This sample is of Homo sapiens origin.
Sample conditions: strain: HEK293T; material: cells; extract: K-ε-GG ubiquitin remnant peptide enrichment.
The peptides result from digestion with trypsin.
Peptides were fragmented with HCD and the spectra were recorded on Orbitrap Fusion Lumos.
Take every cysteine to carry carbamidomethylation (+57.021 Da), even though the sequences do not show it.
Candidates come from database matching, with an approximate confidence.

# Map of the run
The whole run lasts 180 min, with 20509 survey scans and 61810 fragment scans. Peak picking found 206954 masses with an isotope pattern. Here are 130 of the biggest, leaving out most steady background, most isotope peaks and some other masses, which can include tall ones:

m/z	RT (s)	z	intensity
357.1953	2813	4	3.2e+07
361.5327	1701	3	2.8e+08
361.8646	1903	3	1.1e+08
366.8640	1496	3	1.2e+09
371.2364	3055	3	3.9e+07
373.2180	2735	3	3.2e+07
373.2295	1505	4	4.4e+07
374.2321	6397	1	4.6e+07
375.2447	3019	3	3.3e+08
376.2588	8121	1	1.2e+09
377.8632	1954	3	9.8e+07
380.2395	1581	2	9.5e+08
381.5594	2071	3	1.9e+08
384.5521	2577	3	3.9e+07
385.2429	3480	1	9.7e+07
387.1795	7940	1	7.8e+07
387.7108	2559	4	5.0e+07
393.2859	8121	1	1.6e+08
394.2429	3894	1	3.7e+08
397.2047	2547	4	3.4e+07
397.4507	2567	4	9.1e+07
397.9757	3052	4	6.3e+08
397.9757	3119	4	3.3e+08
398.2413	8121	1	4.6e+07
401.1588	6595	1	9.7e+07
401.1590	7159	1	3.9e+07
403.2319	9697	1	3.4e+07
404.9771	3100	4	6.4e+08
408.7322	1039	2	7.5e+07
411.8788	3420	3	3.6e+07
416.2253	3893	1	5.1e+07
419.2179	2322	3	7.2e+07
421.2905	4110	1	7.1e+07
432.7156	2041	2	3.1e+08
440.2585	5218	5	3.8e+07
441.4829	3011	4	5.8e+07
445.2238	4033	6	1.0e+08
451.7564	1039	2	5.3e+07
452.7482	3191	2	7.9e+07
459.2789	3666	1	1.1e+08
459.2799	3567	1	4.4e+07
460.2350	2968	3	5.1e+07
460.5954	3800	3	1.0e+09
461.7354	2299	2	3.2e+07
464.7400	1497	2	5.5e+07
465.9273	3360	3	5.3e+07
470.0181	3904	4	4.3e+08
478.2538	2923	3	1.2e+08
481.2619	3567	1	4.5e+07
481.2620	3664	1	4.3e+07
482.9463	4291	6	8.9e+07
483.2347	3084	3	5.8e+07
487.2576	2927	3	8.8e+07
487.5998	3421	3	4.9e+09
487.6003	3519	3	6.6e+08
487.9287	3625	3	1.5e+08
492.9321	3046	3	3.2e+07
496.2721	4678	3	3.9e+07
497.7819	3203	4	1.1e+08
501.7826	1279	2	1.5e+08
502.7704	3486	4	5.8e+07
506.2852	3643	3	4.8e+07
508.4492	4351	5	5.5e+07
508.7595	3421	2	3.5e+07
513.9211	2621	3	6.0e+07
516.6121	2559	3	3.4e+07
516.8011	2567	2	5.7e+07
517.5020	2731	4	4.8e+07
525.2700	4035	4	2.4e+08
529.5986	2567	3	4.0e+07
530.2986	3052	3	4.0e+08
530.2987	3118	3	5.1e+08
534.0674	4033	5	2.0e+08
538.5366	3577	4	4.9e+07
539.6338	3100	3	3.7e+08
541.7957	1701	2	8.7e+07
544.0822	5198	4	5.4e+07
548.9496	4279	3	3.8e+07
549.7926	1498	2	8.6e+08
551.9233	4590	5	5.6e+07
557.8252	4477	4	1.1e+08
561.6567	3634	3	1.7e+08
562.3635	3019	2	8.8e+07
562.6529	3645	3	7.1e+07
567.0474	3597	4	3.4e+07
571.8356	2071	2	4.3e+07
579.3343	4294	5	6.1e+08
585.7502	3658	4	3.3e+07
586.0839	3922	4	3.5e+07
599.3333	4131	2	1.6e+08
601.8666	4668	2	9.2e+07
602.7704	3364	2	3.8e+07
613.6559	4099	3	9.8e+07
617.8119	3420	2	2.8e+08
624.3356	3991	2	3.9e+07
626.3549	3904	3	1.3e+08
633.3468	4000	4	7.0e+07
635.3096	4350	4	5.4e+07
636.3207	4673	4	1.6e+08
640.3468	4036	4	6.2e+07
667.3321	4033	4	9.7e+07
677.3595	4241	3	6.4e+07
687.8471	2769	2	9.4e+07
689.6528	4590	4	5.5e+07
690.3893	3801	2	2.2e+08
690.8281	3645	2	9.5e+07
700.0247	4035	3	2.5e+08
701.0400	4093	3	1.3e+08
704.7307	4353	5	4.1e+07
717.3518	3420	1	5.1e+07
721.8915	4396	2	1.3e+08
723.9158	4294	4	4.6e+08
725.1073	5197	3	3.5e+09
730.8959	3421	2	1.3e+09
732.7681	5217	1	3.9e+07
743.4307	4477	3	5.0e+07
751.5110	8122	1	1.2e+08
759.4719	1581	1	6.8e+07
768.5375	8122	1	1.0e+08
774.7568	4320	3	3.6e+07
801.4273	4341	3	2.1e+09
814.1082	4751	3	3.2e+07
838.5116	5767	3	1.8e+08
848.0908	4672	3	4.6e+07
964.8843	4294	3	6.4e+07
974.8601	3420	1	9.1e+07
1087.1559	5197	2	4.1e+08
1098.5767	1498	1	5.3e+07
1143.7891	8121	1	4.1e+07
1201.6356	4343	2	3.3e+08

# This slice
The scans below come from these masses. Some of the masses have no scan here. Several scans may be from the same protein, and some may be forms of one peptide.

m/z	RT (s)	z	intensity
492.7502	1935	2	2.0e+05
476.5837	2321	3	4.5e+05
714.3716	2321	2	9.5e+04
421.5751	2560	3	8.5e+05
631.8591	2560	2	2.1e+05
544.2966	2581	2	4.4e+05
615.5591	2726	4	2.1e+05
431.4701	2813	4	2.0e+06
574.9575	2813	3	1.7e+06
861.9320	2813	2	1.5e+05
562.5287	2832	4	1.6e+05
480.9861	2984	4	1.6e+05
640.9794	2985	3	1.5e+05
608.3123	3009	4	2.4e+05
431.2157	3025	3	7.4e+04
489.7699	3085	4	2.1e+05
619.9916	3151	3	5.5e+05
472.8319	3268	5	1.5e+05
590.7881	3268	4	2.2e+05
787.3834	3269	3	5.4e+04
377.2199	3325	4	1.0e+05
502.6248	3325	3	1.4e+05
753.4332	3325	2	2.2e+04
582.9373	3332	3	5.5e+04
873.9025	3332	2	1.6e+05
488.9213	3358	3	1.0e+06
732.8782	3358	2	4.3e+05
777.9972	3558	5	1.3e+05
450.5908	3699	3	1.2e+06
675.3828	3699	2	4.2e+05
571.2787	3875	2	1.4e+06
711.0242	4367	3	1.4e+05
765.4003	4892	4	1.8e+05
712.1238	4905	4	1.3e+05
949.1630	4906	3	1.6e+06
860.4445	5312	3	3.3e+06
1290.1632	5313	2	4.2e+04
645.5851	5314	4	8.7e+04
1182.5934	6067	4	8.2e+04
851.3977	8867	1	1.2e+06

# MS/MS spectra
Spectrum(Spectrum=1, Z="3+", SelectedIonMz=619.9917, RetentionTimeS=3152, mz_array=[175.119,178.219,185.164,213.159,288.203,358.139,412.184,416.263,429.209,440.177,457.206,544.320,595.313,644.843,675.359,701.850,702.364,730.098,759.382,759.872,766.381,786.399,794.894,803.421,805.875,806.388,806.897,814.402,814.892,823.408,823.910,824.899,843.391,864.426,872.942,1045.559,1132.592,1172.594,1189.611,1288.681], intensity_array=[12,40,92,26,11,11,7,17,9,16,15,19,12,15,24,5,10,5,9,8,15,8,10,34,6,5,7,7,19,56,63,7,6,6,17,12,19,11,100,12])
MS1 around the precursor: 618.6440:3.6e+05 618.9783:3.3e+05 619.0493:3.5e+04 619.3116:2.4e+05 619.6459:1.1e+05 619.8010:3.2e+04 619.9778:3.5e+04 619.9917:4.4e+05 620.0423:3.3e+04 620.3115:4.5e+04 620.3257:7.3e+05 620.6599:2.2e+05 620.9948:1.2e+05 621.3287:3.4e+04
Peptide: IVGADNVGSK(gg)QMQQIR
How sure: 0.99
Other possibilities: none in contention
Explained peaks:
1189.611	y9
185.164	a2
823.910	y14²⁺ iso1
823.408	y14²⁺
803.421	y6
213.159	b2
675.359	y5
544.320	y4
814.892	y14-NH3²⁺
1132.592	y8
872.942	y15²⁺
416.263	y3
644.843	y10²⁺
1045.559	y7
175.119	y1
1288.681	y10
595.313	y9²⁺
358.139	internal-GADN
1172.594	y9-NH3
288.203	y2
794.894	y13²⁺
759.382	y12²⁺
786.399	y6-NH3
814.402	y14-H2O²⁺
864.426	y15-NH3²⁺

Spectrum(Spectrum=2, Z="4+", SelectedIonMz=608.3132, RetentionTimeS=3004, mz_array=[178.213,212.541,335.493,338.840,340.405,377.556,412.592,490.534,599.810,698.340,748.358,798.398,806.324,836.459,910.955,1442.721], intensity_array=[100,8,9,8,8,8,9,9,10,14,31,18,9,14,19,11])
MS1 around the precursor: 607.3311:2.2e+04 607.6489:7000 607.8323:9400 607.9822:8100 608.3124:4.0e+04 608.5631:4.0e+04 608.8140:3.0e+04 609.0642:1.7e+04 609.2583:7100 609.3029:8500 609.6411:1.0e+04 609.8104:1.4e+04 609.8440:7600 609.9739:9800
Peptide: SPSKPLPEVTDEYK(gg)NDVKNR
How sure: 0.35
Other possibilities: SPSKPLPEVTDEYKNDVK(gg)NR [0.25]
Positional isomers that this scan does not fully resolve.
Explained peaks, assuming the first:
748.358	y11²⁺
910.955	y14²⁺
836.459	b8

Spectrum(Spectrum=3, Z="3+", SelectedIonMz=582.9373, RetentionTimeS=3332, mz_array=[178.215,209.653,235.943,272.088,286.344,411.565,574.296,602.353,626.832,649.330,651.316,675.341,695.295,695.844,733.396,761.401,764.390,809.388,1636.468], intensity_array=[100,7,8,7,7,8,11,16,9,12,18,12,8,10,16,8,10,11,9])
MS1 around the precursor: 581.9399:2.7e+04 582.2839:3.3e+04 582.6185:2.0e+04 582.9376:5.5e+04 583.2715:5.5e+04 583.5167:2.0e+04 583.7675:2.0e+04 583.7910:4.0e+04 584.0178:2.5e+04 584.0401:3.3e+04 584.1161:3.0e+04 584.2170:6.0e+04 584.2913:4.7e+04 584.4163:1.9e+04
Peptide: (ac)-AENGDNEK(gg)MAALEAK
How sure: 0.60
Other possibilities: none in contention
Explained peaks:
733.396	y7
602.353	y6
695.844	y12²⁺

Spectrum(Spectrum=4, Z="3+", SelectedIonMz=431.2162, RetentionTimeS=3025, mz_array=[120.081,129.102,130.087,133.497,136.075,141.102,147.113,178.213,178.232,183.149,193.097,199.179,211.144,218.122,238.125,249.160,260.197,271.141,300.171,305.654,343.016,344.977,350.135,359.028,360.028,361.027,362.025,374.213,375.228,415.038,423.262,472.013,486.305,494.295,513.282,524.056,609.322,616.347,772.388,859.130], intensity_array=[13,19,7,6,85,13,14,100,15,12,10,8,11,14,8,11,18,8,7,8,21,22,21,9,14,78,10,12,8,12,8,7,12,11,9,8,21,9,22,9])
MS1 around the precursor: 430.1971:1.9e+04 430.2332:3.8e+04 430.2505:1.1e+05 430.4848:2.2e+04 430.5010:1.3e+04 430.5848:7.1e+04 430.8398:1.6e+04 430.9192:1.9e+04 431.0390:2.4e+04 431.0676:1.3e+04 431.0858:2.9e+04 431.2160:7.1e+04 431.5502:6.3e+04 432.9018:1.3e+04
Peptide: GK(gg)GYYDAYLK
How sure: 0.99
Other possibilities: none in contention
Explained peaks:
136.075	imm. Y
772.388	y6
350.135	internal-YDA
609.322	y5
129.102	y1-H2O
260.197	y2
147.113	y1
494.295	y4
423.262	y3
130.087	y1-NH3
300.171	b2

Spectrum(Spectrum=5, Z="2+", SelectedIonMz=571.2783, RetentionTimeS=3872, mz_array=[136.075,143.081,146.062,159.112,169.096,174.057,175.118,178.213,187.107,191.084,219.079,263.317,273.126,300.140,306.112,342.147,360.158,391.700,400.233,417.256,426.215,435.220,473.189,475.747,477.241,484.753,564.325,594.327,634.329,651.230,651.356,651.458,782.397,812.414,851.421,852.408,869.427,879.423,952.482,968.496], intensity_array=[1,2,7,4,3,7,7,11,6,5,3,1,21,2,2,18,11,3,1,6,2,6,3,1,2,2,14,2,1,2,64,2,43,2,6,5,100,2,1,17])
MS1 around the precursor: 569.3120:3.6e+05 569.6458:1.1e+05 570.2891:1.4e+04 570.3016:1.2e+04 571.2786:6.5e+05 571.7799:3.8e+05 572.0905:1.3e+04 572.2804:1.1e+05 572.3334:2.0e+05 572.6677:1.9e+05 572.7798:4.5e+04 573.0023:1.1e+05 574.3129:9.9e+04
Peptide: (ac)-MVSMSFK(gg)R
How sure: 0.99
Other possibilities: none in contention
Explained peaks:
869.427	y6
651.356	y4
782.397	y5
273.126	b2
342.147	b3-H2O
968.496	y7
564.325	y3
360.158	b3
174.057	b1
175.118	y1
146.062	a1
851.421	y6-H2O
187.107	internal-VS
435.220	y6²⁺
417.256	y2
191.084	internal-SM-CO
852.408	y6-NH3
159.112	internal-VS-CO
473.189	b4-H2O
391.700	y5²⁺
169.096	internal-VS-H2O
219.079	internal-SM
426.215	y6-H2O²⁺
477.241	internal-SFK(gg)
306.112	internal-SMS
484.753	y7²⁺
634.329	y4-NH3
400.233	y2-NH3
475.747	y7-H2O²⁺

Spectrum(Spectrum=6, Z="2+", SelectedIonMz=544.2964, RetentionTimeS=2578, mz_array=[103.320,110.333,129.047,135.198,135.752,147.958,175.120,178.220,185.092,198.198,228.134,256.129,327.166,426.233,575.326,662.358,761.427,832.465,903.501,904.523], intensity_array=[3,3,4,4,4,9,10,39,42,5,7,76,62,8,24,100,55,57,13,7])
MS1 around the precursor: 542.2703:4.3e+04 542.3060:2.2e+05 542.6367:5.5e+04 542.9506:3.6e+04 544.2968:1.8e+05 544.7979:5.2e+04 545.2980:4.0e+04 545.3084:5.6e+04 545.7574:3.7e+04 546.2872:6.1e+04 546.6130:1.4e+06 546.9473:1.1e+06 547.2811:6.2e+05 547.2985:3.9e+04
Peptide: (ac)-AAAAVSSAK(gg)R
How sure: 0.99
Other possibilities: none in contention
Explained peaks:
662.358	y5
256.129	b3
327.166	b4
832.465	y7
761.427	y6
185.092	b2
575.326	y4
903.501	y8
175.120	y1
426.233	b5
228.134	a3

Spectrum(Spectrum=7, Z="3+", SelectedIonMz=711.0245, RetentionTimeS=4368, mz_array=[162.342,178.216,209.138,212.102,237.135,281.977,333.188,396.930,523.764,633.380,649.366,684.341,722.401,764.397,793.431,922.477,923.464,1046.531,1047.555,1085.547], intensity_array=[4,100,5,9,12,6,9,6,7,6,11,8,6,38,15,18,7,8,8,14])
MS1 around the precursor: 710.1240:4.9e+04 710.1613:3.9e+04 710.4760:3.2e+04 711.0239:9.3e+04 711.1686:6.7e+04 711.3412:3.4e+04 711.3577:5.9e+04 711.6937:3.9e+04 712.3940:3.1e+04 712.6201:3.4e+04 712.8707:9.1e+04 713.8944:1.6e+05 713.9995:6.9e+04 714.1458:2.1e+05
Peptide: HVLDALDPNAYEAFK(gg)ASR
How sure: 0.90
Other possibilities: none in contention
Explained peaks:
764.397	b7
922.477	y7
793.431	y6
1085.547	y8
237.135	b2
649.366	b6
212.102	internal-PN
333.188	y3
1046.531	b10
684.341	y11²⁺
523.764	b10²⁺
722.401	y5
209.138	a2

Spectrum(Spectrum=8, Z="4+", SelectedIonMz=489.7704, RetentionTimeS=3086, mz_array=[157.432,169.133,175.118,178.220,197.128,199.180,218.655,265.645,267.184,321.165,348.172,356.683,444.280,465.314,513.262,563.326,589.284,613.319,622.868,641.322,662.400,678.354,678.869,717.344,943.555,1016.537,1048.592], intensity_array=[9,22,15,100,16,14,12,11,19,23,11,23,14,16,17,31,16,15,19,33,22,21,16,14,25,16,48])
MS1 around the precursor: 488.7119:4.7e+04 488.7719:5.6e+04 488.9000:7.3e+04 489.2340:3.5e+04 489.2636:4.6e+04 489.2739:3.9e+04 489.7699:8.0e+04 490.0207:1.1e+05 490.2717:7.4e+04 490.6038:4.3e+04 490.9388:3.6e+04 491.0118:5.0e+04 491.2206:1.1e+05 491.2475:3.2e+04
Peptide: MRPQQAPVSGK(gg)VFIQR
How sure: 0.90
Other possibilities: none in contention
Explained peaks:
1048.592	y8
641.322	b5
563.326	y4
356.683	b6²⁺
321.165	b5²⁺
662.400	y5
169.133	internal-PV-CO
513.262	b4
197.128	internal-PV
175.118	y1
348.172	b6-NH3²⁺

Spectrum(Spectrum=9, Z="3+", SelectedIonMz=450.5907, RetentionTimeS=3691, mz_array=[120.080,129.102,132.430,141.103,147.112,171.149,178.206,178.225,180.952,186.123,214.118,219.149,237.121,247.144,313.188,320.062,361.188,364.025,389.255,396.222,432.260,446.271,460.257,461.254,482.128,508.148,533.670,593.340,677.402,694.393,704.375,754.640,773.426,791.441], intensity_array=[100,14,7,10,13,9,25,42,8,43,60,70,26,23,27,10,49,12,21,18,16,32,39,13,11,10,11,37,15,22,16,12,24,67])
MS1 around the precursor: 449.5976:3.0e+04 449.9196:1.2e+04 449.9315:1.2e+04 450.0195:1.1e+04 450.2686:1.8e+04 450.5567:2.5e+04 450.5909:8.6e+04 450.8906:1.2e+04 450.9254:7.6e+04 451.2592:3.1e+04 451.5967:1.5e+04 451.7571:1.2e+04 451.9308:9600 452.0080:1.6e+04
Peptide: FVNVVPTFGK(gg)K
How sure: 0.99
Other possibilities: none in contention
Explained peaks:
120.080	imm. F
219.149	a2
791.441	y6
214.118	internal-VN
361.188	b3
186.123	internal-VN-CO
460.257	b4
593.340	y4
446.271	y3
313.188	internal-VNV
773.426	y6-H2O
247.144	b2
694.393	y5
389.255	y2
396.222	y6²⁺
432.260	a4
129.102	y1-H2O
147.112	y1

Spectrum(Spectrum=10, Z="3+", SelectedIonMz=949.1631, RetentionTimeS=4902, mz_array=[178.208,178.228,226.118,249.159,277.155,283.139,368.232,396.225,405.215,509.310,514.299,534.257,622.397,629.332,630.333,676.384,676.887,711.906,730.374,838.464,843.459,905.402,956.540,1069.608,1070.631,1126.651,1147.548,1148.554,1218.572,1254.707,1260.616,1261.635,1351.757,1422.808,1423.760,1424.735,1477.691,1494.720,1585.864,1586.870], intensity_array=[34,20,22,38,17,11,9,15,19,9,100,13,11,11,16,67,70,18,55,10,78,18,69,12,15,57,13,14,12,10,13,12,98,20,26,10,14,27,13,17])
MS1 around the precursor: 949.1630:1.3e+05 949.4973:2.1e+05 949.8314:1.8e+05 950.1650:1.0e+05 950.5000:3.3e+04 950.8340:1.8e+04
Peptide: YIQEQNEK(gg)IYAPQGLLLTDPIER
How sure: 0.99
Other possibilities: none in contention
Explained peaks:
514.299	y4
1351.757	y12
843.459	y7
676.887	y12²⁺ iso1
956.540	y8
676.384	y12²⁺
1126.651	y10
730.374	y6
249.159	a2
1494.720	b11
226.118	internal-PQ
1422.808	y13
405.215	b3
905.402	b7
711.906	y13²⁺
1586.870	y14 iso1
277.155	b2
396.225	internal-PQGL
1477.691	b11-NH3
1148.554	b8 iso1
534.257	b4
1585.864	y14
1147.548	b8
1260.616	b9
629.332	y5
283.139	internal-PQG
622.397	internal-PQGLLL
1254.707	y11
509.310	internal-PQGLL

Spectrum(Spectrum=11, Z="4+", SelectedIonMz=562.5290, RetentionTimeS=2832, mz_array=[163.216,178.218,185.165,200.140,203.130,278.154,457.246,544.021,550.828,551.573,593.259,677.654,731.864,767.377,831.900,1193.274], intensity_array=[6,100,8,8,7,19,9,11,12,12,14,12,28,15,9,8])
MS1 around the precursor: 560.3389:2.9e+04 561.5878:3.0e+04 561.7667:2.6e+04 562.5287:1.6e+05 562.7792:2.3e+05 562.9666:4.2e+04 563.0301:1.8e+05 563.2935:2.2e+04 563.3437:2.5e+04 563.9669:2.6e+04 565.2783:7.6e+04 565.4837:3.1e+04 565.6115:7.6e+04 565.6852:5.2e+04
Peptide: AKQEQEAK(gg)QKLEEDAEMK
How sure: 0.70
Other possibilities: AKQEQEAKQK(gg)LEEDAEMK [0.20]
Positional isomers that this scan does not fully resolve.
Explained peaks, assuming the first:
731.864	y11²⁺
278.154	y2
767.377	y12²⁺
593.259	y5
457.246	b4
831.900	y13²⁺
200.140	b2

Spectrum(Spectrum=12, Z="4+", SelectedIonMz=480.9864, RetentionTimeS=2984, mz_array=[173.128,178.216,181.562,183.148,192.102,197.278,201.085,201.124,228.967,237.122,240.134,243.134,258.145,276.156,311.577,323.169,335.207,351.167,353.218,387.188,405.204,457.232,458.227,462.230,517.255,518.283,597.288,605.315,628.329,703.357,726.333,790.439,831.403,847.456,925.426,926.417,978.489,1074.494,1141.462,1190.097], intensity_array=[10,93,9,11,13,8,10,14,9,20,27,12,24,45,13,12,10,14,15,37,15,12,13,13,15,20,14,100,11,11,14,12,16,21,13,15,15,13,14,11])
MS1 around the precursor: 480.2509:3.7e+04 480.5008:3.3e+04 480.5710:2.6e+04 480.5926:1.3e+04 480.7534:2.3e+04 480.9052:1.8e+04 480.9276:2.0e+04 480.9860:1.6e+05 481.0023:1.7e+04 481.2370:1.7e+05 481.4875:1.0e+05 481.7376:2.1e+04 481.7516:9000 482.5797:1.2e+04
Peptide: QKLEEDAEMK(gg)SLEEK
How sure: 0.99
Other possibilities: none in contention
Explained peaks:
605.315	y5
276.156	y2
387.188	y3-H2O
240.134	b2-NH3
258.145	y2-H2O
847.456	y6
518.283	y4
978.489	y7
353.218	b3-NH3
405.204	y3
926.417	b8-NH3
726.333	b6-NH3
201.124	internal-SL
925.426	b8-H2O
1074.494	b9
243.134	internal-LE
628.329	b5
201.085	internal-AE
173.128	internal-SL-CO

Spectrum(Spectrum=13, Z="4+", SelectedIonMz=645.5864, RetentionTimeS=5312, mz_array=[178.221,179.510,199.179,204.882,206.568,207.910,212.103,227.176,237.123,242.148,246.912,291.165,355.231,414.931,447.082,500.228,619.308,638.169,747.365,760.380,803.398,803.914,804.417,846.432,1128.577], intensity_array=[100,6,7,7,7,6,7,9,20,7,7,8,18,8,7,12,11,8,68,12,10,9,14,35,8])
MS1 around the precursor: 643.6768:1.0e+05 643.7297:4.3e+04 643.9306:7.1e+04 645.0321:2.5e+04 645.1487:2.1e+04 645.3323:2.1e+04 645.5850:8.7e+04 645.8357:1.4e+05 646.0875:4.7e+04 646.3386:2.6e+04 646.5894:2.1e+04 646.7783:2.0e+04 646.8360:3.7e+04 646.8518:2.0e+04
Peptide: IIQLLDDYPK(gg)CFIVGADNVGSK
How sure: 0.90
Other possibilities: none in contention
Explained peaks:
747.365	y8
846.432	y9
355.231	b3
500.228	internal-PK(gg)C
760.380	internal-PK(gg)CFI
619.308	y6
803.398	y14²⁺
227.176	b2
291.165	y3
199.179	a2
242.148	internal-IQ

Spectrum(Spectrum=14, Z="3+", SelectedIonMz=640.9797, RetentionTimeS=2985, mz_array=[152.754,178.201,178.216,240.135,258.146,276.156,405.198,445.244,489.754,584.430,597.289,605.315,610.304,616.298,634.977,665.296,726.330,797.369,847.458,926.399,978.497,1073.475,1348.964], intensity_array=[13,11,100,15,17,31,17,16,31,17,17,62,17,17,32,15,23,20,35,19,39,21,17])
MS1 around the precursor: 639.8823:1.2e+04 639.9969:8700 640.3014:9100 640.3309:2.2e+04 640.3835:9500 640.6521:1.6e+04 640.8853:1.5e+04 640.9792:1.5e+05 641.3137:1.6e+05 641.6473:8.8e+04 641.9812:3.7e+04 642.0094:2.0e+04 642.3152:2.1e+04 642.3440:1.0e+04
Same neutral mass as scan 12, at another charge and at about the same time. The peaks in common include that scan's y2, y3, y5, y6 and y7.
Peptide: QKLEEDAEMK(gg)SLEEK
How sure: 0.90
Other possibilities: none in contention
Explained peaks:
605.315	y5
978.497	y7
847.458	y6
634.977	precursor-H2O³⁺
489.754	y7²⁺
276.156	y2
726.330	b6-NH3
797.369	b7-NH3
926.399	b8-NH3
405.198	y3
258.146	y2-H2O
240.135	b2-NH3

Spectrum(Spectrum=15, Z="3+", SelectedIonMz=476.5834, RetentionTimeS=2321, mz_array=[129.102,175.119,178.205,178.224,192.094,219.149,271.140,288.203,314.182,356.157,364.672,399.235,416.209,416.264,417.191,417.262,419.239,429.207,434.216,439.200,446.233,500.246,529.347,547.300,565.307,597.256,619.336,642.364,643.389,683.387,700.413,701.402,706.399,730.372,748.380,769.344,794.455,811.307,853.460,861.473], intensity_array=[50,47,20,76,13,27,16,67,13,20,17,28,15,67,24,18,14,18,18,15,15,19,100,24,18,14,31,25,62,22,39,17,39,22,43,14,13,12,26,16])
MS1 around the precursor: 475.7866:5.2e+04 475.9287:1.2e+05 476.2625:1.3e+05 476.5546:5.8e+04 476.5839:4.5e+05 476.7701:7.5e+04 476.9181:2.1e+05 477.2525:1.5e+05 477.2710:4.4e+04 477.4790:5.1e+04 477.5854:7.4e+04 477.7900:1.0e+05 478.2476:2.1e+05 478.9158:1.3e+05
Peptide: AK(gg)DANNGNLQLR
How sure: 0.99
Other possibilities: none in contention
Explained peaks:
529.347	y4
416.264	y3
288.203	y2
643.389	y5
175.119	y1
700.413	y6
399.235	y3-NH3
683.387	y6-NH3
356.157	b6-NH3²⁺
500.246	b4
429.207	b3
364.672	b6²⁺
597.256	b5-NH3
314.182	b2

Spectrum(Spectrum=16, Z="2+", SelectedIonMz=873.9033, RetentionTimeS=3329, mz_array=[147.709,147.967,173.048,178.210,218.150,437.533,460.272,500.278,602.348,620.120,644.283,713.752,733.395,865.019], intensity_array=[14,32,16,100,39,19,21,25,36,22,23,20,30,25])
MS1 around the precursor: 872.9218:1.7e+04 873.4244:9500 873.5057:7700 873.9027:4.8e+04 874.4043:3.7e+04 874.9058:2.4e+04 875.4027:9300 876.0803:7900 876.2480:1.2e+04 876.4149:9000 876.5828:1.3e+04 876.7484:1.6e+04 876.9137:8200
Peptide: (ac)-AENGDNEK(gg)MAALEAK
How sure: 0.90
Other possibilities: none in contention
Explained peaks:
218.150	y2
602.348	y6
733.395	y7
460.272	y4

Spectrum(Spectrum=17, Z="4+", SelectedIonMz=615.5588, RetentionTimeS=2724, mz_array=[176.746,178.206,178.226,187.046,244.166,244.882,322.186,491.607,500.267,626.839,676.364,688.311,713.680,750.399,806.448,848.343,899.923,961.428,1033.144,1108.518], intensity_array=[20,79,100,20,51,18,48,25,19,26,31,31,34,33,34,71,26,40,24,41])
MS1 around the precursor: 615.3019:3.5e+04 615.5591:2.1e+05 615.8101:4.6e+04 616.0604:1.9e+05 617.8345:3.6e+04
Peptide: LAHPNKPK(gg)DHVFLCEGEEPK
How sure: 0.85
Other possibilities: LAHPNK(gg)PKDHVFLCEGEEPK [0.05]
Positional isomers that this scan does not fully resolve.
Explained peaks, assuming the first:
848.343	y7
244.166	y2
322.186	b3
961.428	y8
806.448	b13²⁺
688.311	y6
676.364	b11²⁺
626.839	b10²⁺
899.923	y14²⁺
500.267	b12³⁺

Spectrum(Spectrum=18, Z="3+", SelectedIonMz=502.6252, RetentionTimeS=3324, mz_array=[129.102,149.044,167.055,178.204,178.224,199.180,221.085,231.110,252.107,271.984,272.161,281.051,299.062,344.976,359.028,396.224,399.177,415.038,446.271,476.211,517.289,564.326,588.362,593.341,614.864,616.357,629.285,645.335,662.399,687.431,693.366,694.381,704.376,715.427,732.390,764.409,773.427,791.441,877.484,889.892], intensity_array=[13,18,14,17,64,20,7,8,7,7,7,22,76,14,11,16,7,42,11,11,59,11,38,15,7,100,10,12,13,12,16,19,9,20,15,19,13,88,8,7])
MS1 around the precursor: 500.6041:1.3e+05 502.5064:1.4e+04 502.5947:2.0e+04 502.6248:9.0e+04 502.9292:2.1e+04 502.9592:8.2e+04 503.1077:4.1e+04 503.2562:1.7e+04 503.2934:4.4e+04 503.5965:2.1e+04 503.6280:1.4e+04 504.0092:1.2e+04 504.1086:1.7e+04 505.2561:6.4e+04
Compared with scan 9, this peptide measures about 156.10 Da heavier. Shared peaks include that scan's y3, y4, y6 and y6²⁺. Moved by the same mass: that scan's b3 to 517.289 (b4 here), b4 to 616.357 (b5 here).
Peptide: RFVNVVPTFGK(gg)K
How sure: 0.90
Other possibilities: RFVNVVPTFGKK(gg) [0.05]
Positional isomers that this scan does not fully resolve.
Explained peaks, assuming the first:
616.357	b5
791.441	y6
517.289	b4
588.362	a5
715.427	b6
396.224	y6²⁺
593.341	y4
773.427	y6-H2O
129.102	y1-H2O
645.335	internal-PTFGK(gg)
687.431	a6
446.271	y3

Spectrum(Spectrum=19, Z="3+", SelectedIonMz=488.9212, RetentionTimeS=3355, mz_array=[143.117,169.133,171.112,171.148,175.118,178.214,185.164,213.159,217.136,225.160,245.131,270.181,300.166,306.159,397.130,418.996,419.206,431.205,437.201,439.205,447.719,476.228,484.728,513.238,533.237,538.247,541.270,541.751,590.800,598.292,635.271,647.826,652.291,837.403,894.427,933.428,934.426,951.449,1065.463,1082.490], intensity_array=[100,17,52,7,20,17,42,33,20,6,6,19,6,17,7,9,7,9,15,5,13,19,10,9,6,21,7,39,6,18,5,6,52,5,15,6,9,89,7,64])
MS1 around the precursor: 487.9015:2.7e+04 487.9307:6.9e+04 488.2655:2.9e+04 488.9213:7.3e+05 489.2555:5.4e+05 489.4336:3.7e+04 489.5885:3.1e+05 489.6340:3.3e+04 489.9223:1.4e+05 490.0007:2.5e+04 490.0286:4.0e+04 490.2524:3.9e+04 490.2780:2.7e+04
Peptide: AVVLMGK(gg)NTMMR
How sure: 0.99
Other possibilities: none in contention
Explained peaks:
143.117	a2
951.449	y7
1082.490	y8
171.112	b2
652.291	y5
185.164	internal-VL-CO
541.751	y8²⁺
213.159	internal-VL
538.247	y4
217.136	internal-LM-CO
175.118	y1
270.181	b3
476.228	y7²⁺
598.292	y9²⁺
306.159	y2
894.427	y6
437.201	y3
447.719	y6²⁺
934.426	y7-NH3
431.205	internal-MGK(gg)
1065.463	y8-NH3
647.826	y10²⁺
245.131	internal-LM
300.166	internal-GK(gg)
533.237	y8-NH3²⁺
439.205	y6-NH3²⁺

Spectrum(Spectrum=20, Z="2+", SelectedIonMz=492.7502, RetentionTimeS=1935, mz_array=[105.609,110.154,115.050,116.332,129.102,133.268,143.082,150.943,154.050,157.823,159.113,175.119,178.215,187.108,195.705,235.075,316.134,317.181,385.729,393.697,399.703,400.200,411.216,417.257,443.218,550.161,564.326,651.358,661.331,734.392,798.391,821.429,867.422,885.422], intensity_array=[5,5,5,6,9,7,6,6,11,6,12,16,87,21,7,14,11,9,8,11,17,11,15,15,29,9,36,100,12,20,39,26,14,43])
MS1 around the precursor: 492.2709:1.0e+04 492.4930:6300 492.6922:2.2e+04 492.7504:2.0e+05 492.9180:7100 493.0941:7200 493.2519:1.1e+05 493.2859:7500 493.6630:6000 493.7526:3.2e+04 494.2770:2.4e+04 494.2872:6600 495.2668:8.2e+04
Relative to scan 5, this peptide measures about 157.06 Da lighter. Recurring here: that scan's y1, y2, y3 and y4.
Peptide: VSM(ox)SFK(gg)R
How sure: 0.99
Other possibilities: none in contention
Explained peaks:
651.358	y4
885.422	y6
798.391	y5
564.326	y3
443.218	y6²⁺
821.429	y6-CH4SO
187.108	b2
734.392	y5-CH4SO
399.703	y5²⁺
175.119	y1
411.216	y6-CH4SO²⁺
417.257	y2
235.075	internal-SM(ox)
867.422	y6-H2O
159.113	a2
316.134	b3-H2O
317.181	y4-H2O²⁺

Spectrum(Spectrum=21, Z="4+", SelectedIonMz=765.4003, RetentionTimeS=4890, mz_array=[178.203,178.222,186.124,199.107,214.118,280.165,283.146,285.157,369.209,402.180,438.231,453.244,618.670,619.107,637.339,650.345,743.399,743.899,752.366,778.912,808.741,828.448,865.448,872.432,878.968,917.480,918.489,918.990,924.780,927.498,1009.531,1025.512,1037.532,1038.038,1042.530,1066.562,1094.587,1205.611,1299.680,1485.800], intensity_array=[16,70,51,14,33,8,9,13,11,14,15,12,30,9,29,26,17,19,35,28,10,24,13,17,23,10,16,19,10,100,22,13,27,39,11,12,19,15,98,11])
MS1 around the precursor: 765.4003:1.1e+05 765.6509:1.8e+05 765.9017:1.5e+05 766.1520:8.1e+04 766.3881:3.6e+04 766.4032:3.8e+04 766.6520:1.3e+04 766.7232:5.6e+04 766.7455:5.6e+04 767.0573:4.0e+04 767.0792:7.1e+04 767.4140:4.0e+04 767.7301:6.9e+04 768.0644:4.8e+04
Peptide: NVASVCLQIGYPTVASVPHSIIN(deam)GYK(gg)R
How sure: 0.45
Other possibilities: none in contention
Explained peaks:
927.498	y16²⁺
1299.680	y10
186.124	a2
1038.038	y18²⁺ iso1
752.366	y5
214.118	b2
618.670	y16³⁺
637.339	y4
778.912	y13²⁺
1037.532	y18²⁺
650.345	y10²⁺
828.448	y14²⁺
878.968	y15²⁺
743.899	y12²⁺ iso1
918.990	y16-NH3²⁺
743.399	y12²⁺
872.432	b8
918.489	y16-H2O²⁺
1205.611	b11
199.107	internal-PT
402.180	internal-CLQ
1025.512	b10-NH3
285.157	b3
865.448	y6
453.244	b5-H2O
1485.800	y12
1042.530	b10

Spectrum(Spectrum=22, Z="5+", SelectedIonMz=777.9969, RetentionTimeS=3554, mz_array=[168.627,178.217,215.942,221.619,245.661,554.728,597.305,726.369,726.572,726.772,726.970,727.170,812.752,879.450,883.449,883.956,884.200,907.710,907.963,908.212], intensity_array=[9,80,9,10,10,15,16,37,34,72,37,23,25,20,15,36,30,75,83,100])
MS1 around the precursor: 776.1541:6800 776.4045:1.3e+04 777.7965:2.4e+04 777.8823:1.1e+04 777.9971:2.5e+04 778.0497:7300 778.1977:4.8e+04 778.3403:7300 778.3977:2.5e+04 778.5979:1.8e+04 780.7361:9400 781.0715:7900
Peptide: unknown

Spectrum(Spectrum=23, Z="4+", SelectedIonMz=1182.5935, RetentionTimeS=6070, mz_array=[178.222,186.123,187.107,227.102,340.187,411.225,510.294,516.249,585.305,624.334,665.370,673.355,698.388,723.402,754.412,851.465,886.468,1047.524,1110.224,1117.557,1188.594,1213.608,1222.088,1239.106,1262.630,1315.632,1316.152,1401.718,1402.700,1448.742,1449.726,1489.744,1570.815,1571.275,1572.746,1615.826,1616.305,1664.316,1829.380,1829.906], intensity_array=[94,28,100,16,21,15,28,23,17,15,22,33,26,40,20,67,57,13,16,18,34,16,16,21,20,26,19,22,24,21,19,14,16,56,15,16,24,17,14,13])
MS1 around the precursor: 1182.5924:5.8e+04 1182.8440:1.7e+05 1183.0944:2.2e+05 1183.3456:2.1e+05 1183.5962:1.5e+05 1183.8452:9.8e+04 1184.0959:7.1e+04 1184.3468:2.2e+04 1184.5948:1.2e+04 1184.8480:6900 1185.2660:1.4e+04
Peptide: NVPEIAVYPAFEAPPQYVLPTYEM(ox)AVK(gg)MPEK(gg)EPPPPYLPA
How sure: 0.15
Other possibilities: NVPEIAVYPAFEAPPQYVLPTYEMAVK(gg)M(ox)PEK(gg)EPPPPYLPA [0.15]
Positional isomers that this scan does not fully resolve.
Explained peaks, assuming the first:
187.107	y2
851.465	y8
886.468	b8
723.402	b7
673.355	internal-PEIAVY
510.294	internal-PEIAV
186.123	a2
698.388	internal-PPQYVL
665.370	internal-PPPPYL
340.187	internal-PEI
1448.742	y12
754.412	y7
585.305	internal-PPQYV
624.334	b6
411.225	internal-PEIA

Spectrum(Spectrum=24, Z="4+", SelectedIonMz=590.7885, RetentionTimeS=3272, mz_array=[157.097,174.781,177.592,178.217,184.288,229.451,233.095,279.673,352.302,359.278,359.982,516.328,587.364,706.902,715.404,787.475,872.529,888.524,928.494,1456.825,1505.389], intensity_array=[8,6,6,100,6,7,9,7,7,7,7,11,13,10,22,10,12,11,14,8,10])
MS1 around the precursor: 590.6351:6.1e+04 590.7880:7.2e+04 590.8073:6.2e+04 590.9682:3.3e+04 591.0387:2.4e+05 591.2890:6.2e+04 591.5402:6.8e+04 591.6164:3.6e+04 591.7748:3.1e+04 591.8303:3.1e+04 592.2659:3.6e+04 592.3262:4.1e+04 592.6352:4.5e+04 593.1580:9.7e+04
Peptide: MEEDPDDVPHGHITSLAVK(gg)R
How sure: 0.90
Other possibilities: none in contention
Explained peaks:
715.404	y12²⁺
928.494	y16²⁺
587.364	y4
516.328	y3
888.524	y7
706.902	y12-NH3²⁺
787.475	y6
233.095	a2

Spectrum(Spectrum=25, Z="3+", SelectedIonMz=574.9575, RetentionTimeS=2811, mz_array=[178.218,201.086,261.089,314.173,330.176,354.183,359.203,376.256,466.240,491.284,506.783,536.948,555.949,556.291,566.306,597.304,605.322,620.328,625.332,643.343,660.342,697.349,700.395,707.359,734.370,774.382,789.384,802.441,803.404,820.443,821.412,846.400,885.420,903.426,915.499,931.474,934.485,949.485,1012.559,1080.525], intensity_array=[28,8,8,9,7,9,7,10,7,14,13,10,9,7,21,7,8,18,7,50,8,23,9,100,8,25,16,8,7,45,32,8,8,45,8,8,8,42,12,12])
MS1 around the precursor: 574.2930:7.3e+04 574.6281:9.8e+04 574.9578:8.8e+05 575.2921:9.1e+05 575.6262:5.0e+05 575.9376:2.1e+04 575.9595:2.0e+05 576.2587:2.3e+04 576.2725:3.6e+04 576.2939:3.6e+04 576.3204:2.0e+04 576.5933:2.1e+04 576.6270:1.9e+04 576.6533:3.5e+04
Peptide: SK(gg)AELMEISEDKTK
How sure: 0.99
Other possibilities: none in contention
Explained peaks:
707.359	y6
643.343	b5
903.426	b7
820.443	y7
949.485	y8
774.382	b6
697.349	y12²⁺
620.328	y5
491.284	y4
1080.525	y9
376.256	y3
354.183	y6²⁺
314.173	internal-AEL
261.089	internal-ME
931.474	y8-H2O
885.420	b7-H2O
201.086	internal-AE
625.332	b5-H2O
330.176	b2
466.240	y8-H2O²⁺
597.304	y10²⁺

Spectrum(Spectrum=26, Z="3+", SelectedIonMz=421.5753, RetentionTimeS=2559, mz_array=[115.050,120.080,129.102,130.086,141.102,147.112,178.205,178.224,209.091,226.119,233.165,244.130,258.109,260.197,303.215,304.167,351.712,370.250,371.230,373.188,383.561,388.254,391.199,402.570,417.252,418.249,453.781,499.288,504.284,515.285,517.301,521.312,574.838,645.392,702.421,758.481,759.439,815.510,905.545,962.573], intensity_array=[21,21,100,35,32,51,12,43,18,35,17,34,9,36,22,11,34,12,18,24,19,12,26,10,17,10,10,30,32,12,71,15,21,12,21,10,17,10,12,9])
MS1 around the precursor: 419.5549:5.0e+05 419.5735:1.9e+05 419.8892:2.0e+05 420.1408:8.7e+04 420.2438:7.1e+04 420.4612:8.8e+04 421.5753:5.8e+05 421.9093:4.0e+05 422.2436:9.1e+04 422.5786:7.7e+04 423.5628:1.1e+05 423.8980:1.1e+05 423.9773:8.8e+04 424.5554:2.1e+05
Peptide: DKFLK(gg)EQIK
How sure: 0.99
Other possibilities: none in contention
Explained peaks:
129.102	y1-H2O
517.301	y4
147.112	y1
260.197	y2
226.119	b2-H2O
130.086	y1-NH3
244.130	b2
504.284	b4
499.288	y4-H2O
391.199	b3
373.188	b3-H2O
120.080	imm. F
371.230	y3-NH3
759.439	y5
388.254	y3
258.109	internal-EQ

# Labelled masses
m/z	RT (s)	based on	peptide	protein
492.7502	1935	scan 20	VSM(ox)SFK(gg)R	LAPTM4A
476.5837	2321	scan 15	AK(gg)DANNGNLQLR	SSB
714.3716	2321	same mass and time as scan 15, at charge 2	AK(gg)DANNGNLQLR	SSB
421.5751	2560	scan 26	DKFLK(gg)EQIK	SSB
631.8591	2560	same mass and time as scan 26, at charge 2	DKFLK(gg)EQIK	SSB
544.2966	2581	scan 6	(ac)-AAAAVSSAK(gg)R	MTHFS
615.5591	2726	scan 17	LAHPNKPK(gg)DHVFLCEGEEPK (site uncertain)	JPT2
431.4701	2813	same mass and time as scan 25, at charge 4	SK(gg)AELMEISEDKTK	SSB
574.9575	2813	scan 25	SK(gg)AELMEISEDKTK	SSB
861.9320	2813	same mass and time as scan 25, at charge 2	SK(gg)AELMEISEDKTK	SSB
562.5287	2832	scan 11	AKQEQEAK(gg)QKLEEDAEMK (site uncertain)	SSB
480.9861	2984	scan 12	QKLEEDAEMK(gg)SLEEK	SSB
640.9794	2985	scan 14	QKLEEDAEMK(gg)SLEEK	SSB
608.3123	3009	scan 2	SPSKPLPEVTDEYK(gg)NDVKNR (only a guess)	SSB, if the peptide is right
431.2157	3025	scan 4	GK(gg)GYYDAYLK	MTHFS
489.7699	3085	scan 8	MRPQQAPVSGK(gg)VFIQR	GOLGA7
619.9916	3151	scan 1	IVGADNVGSK(gg)QMQQIR	RPLP0 (or a close relative)
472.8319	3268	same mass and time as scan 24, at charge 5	MEEDPDDVPHGHITSLAVK(gg)R	NAA10
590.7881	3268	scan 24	MEEDPDDVPHGHITSLAVK(gg)R	NAA10
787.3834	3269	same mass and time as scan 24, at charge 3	MEEDPDDVPHGHITSLAVK(gg)R	NAA10
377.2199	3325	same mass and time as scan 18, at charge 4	RFVNVVPTFGK(gg)K (site uncertain)	FAU
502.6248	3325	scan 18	RFVNVVPTFGK(gg)K (site uncertain)	FAU
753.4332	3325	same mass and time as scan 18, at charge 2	RFVNVVPTFGK(gg)K (site uncertain)	FAU
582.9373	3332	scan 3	(ac)-AENGDNEK(gg)MAALEAK (uncertain)	SSB, if the peptide is right
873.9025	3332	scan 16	(ac)-AENGDNEK(gg)MAALEAK	SSB
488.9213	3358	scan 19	AVVLMGK(gg)NTMMR	RPLP0
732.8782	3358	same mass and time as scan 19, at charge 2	AVVLMGK(gg)NTMMR	RPLP0
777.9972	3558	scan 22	no label	-
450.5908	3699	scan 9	FVNVVPTFGK(gg)K	FAU
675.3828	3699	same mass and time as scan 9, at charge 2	FVNVVPTFGK(gg)K	FAU
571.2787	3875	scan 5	(ac)-MVSMSFK(gg)R	LAPTM4A
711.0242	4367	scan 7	HVLDALDPNAYEAFK(gg)ASR	LIG3
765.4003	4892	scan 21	NVASVCLQIGYPTVASVPHSIIN(deam)GYK(gg)R (only a guess)	RPLP0, if the peptide is right
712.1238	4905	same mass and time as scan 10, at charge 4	YIQEQNEK(gg)IYAPQGLLLTDPIER	GOLGA7
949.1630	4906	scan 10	YIQEQNEK(gg)IYAPQGLLLTDPIER	GOLGA7
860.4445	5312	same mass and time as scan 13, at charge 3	IIQLLDDYPK(gg)CFIVGADNVGSK	RPLP0 (or a close relative)
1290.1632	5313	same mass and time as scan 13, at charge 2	IIQLLDDYPK(gg)CFIVGADNVGSK	RPLP0 (or a close relative)
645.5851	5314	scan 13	IIQLLDDYPK(gg)CFIVGADNVGSK	RPLP0 (or a close relative)
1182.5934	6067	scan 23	NVPEIAVYPAFEAPPQYVLPTYEM(ox)AVK(gg)MPEK(gg)EPPPPYLPA (only a guess)	LAPTM4A, if the peptide is right
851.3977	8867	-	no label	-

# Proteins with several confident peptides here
- Scans 1, 13 and 19: 3 peptides of Large ribosomal subunit protein uL10 (RPLP0, P05388). These scans cover residues 17-44 and 51-62 of its 317 residues. 2 of the peptides could also come from a close relative. Scan 21 may belong here too.
- Scans 4 and 6: 2 peptides of 5-formyltetrahydrofolate cyclo-ligase (MTHFS, P49914). These scans cover residues 2-11 and 149-158 of its 203 residues.
- Scans 5 and 20: 2 peptides of Lysosomal-associated transmembrane protein 4A (LAPTM4A, Q15012). These scans cover residues 1-8 of its 233 residues. Scan 23 may belong here too.
- Scans 8 and 10: 2 peptides of Golgin subfamily A member 7 (GOLGA7, Q7Z5G4). These scans cover residues 1-16 and 96-118 of its 137 residues.
- Scans 9 and 18: 2 peptides of Ubiquitin-like FUBI-ribosomal protein eS30 fusion protein (FAU, P62861). These scans cover residues 115-126 of its 133 residues.
- Scans 11, 12, 14, 15, 16, 25 and 26: 6 peptides of Lupus La protein (SSB, P05455). These scans cover residues 2-16, 33-41, 75-88, 207-229 and 286-297 of its 408 residues. Scans 2 and 3 may belong here too.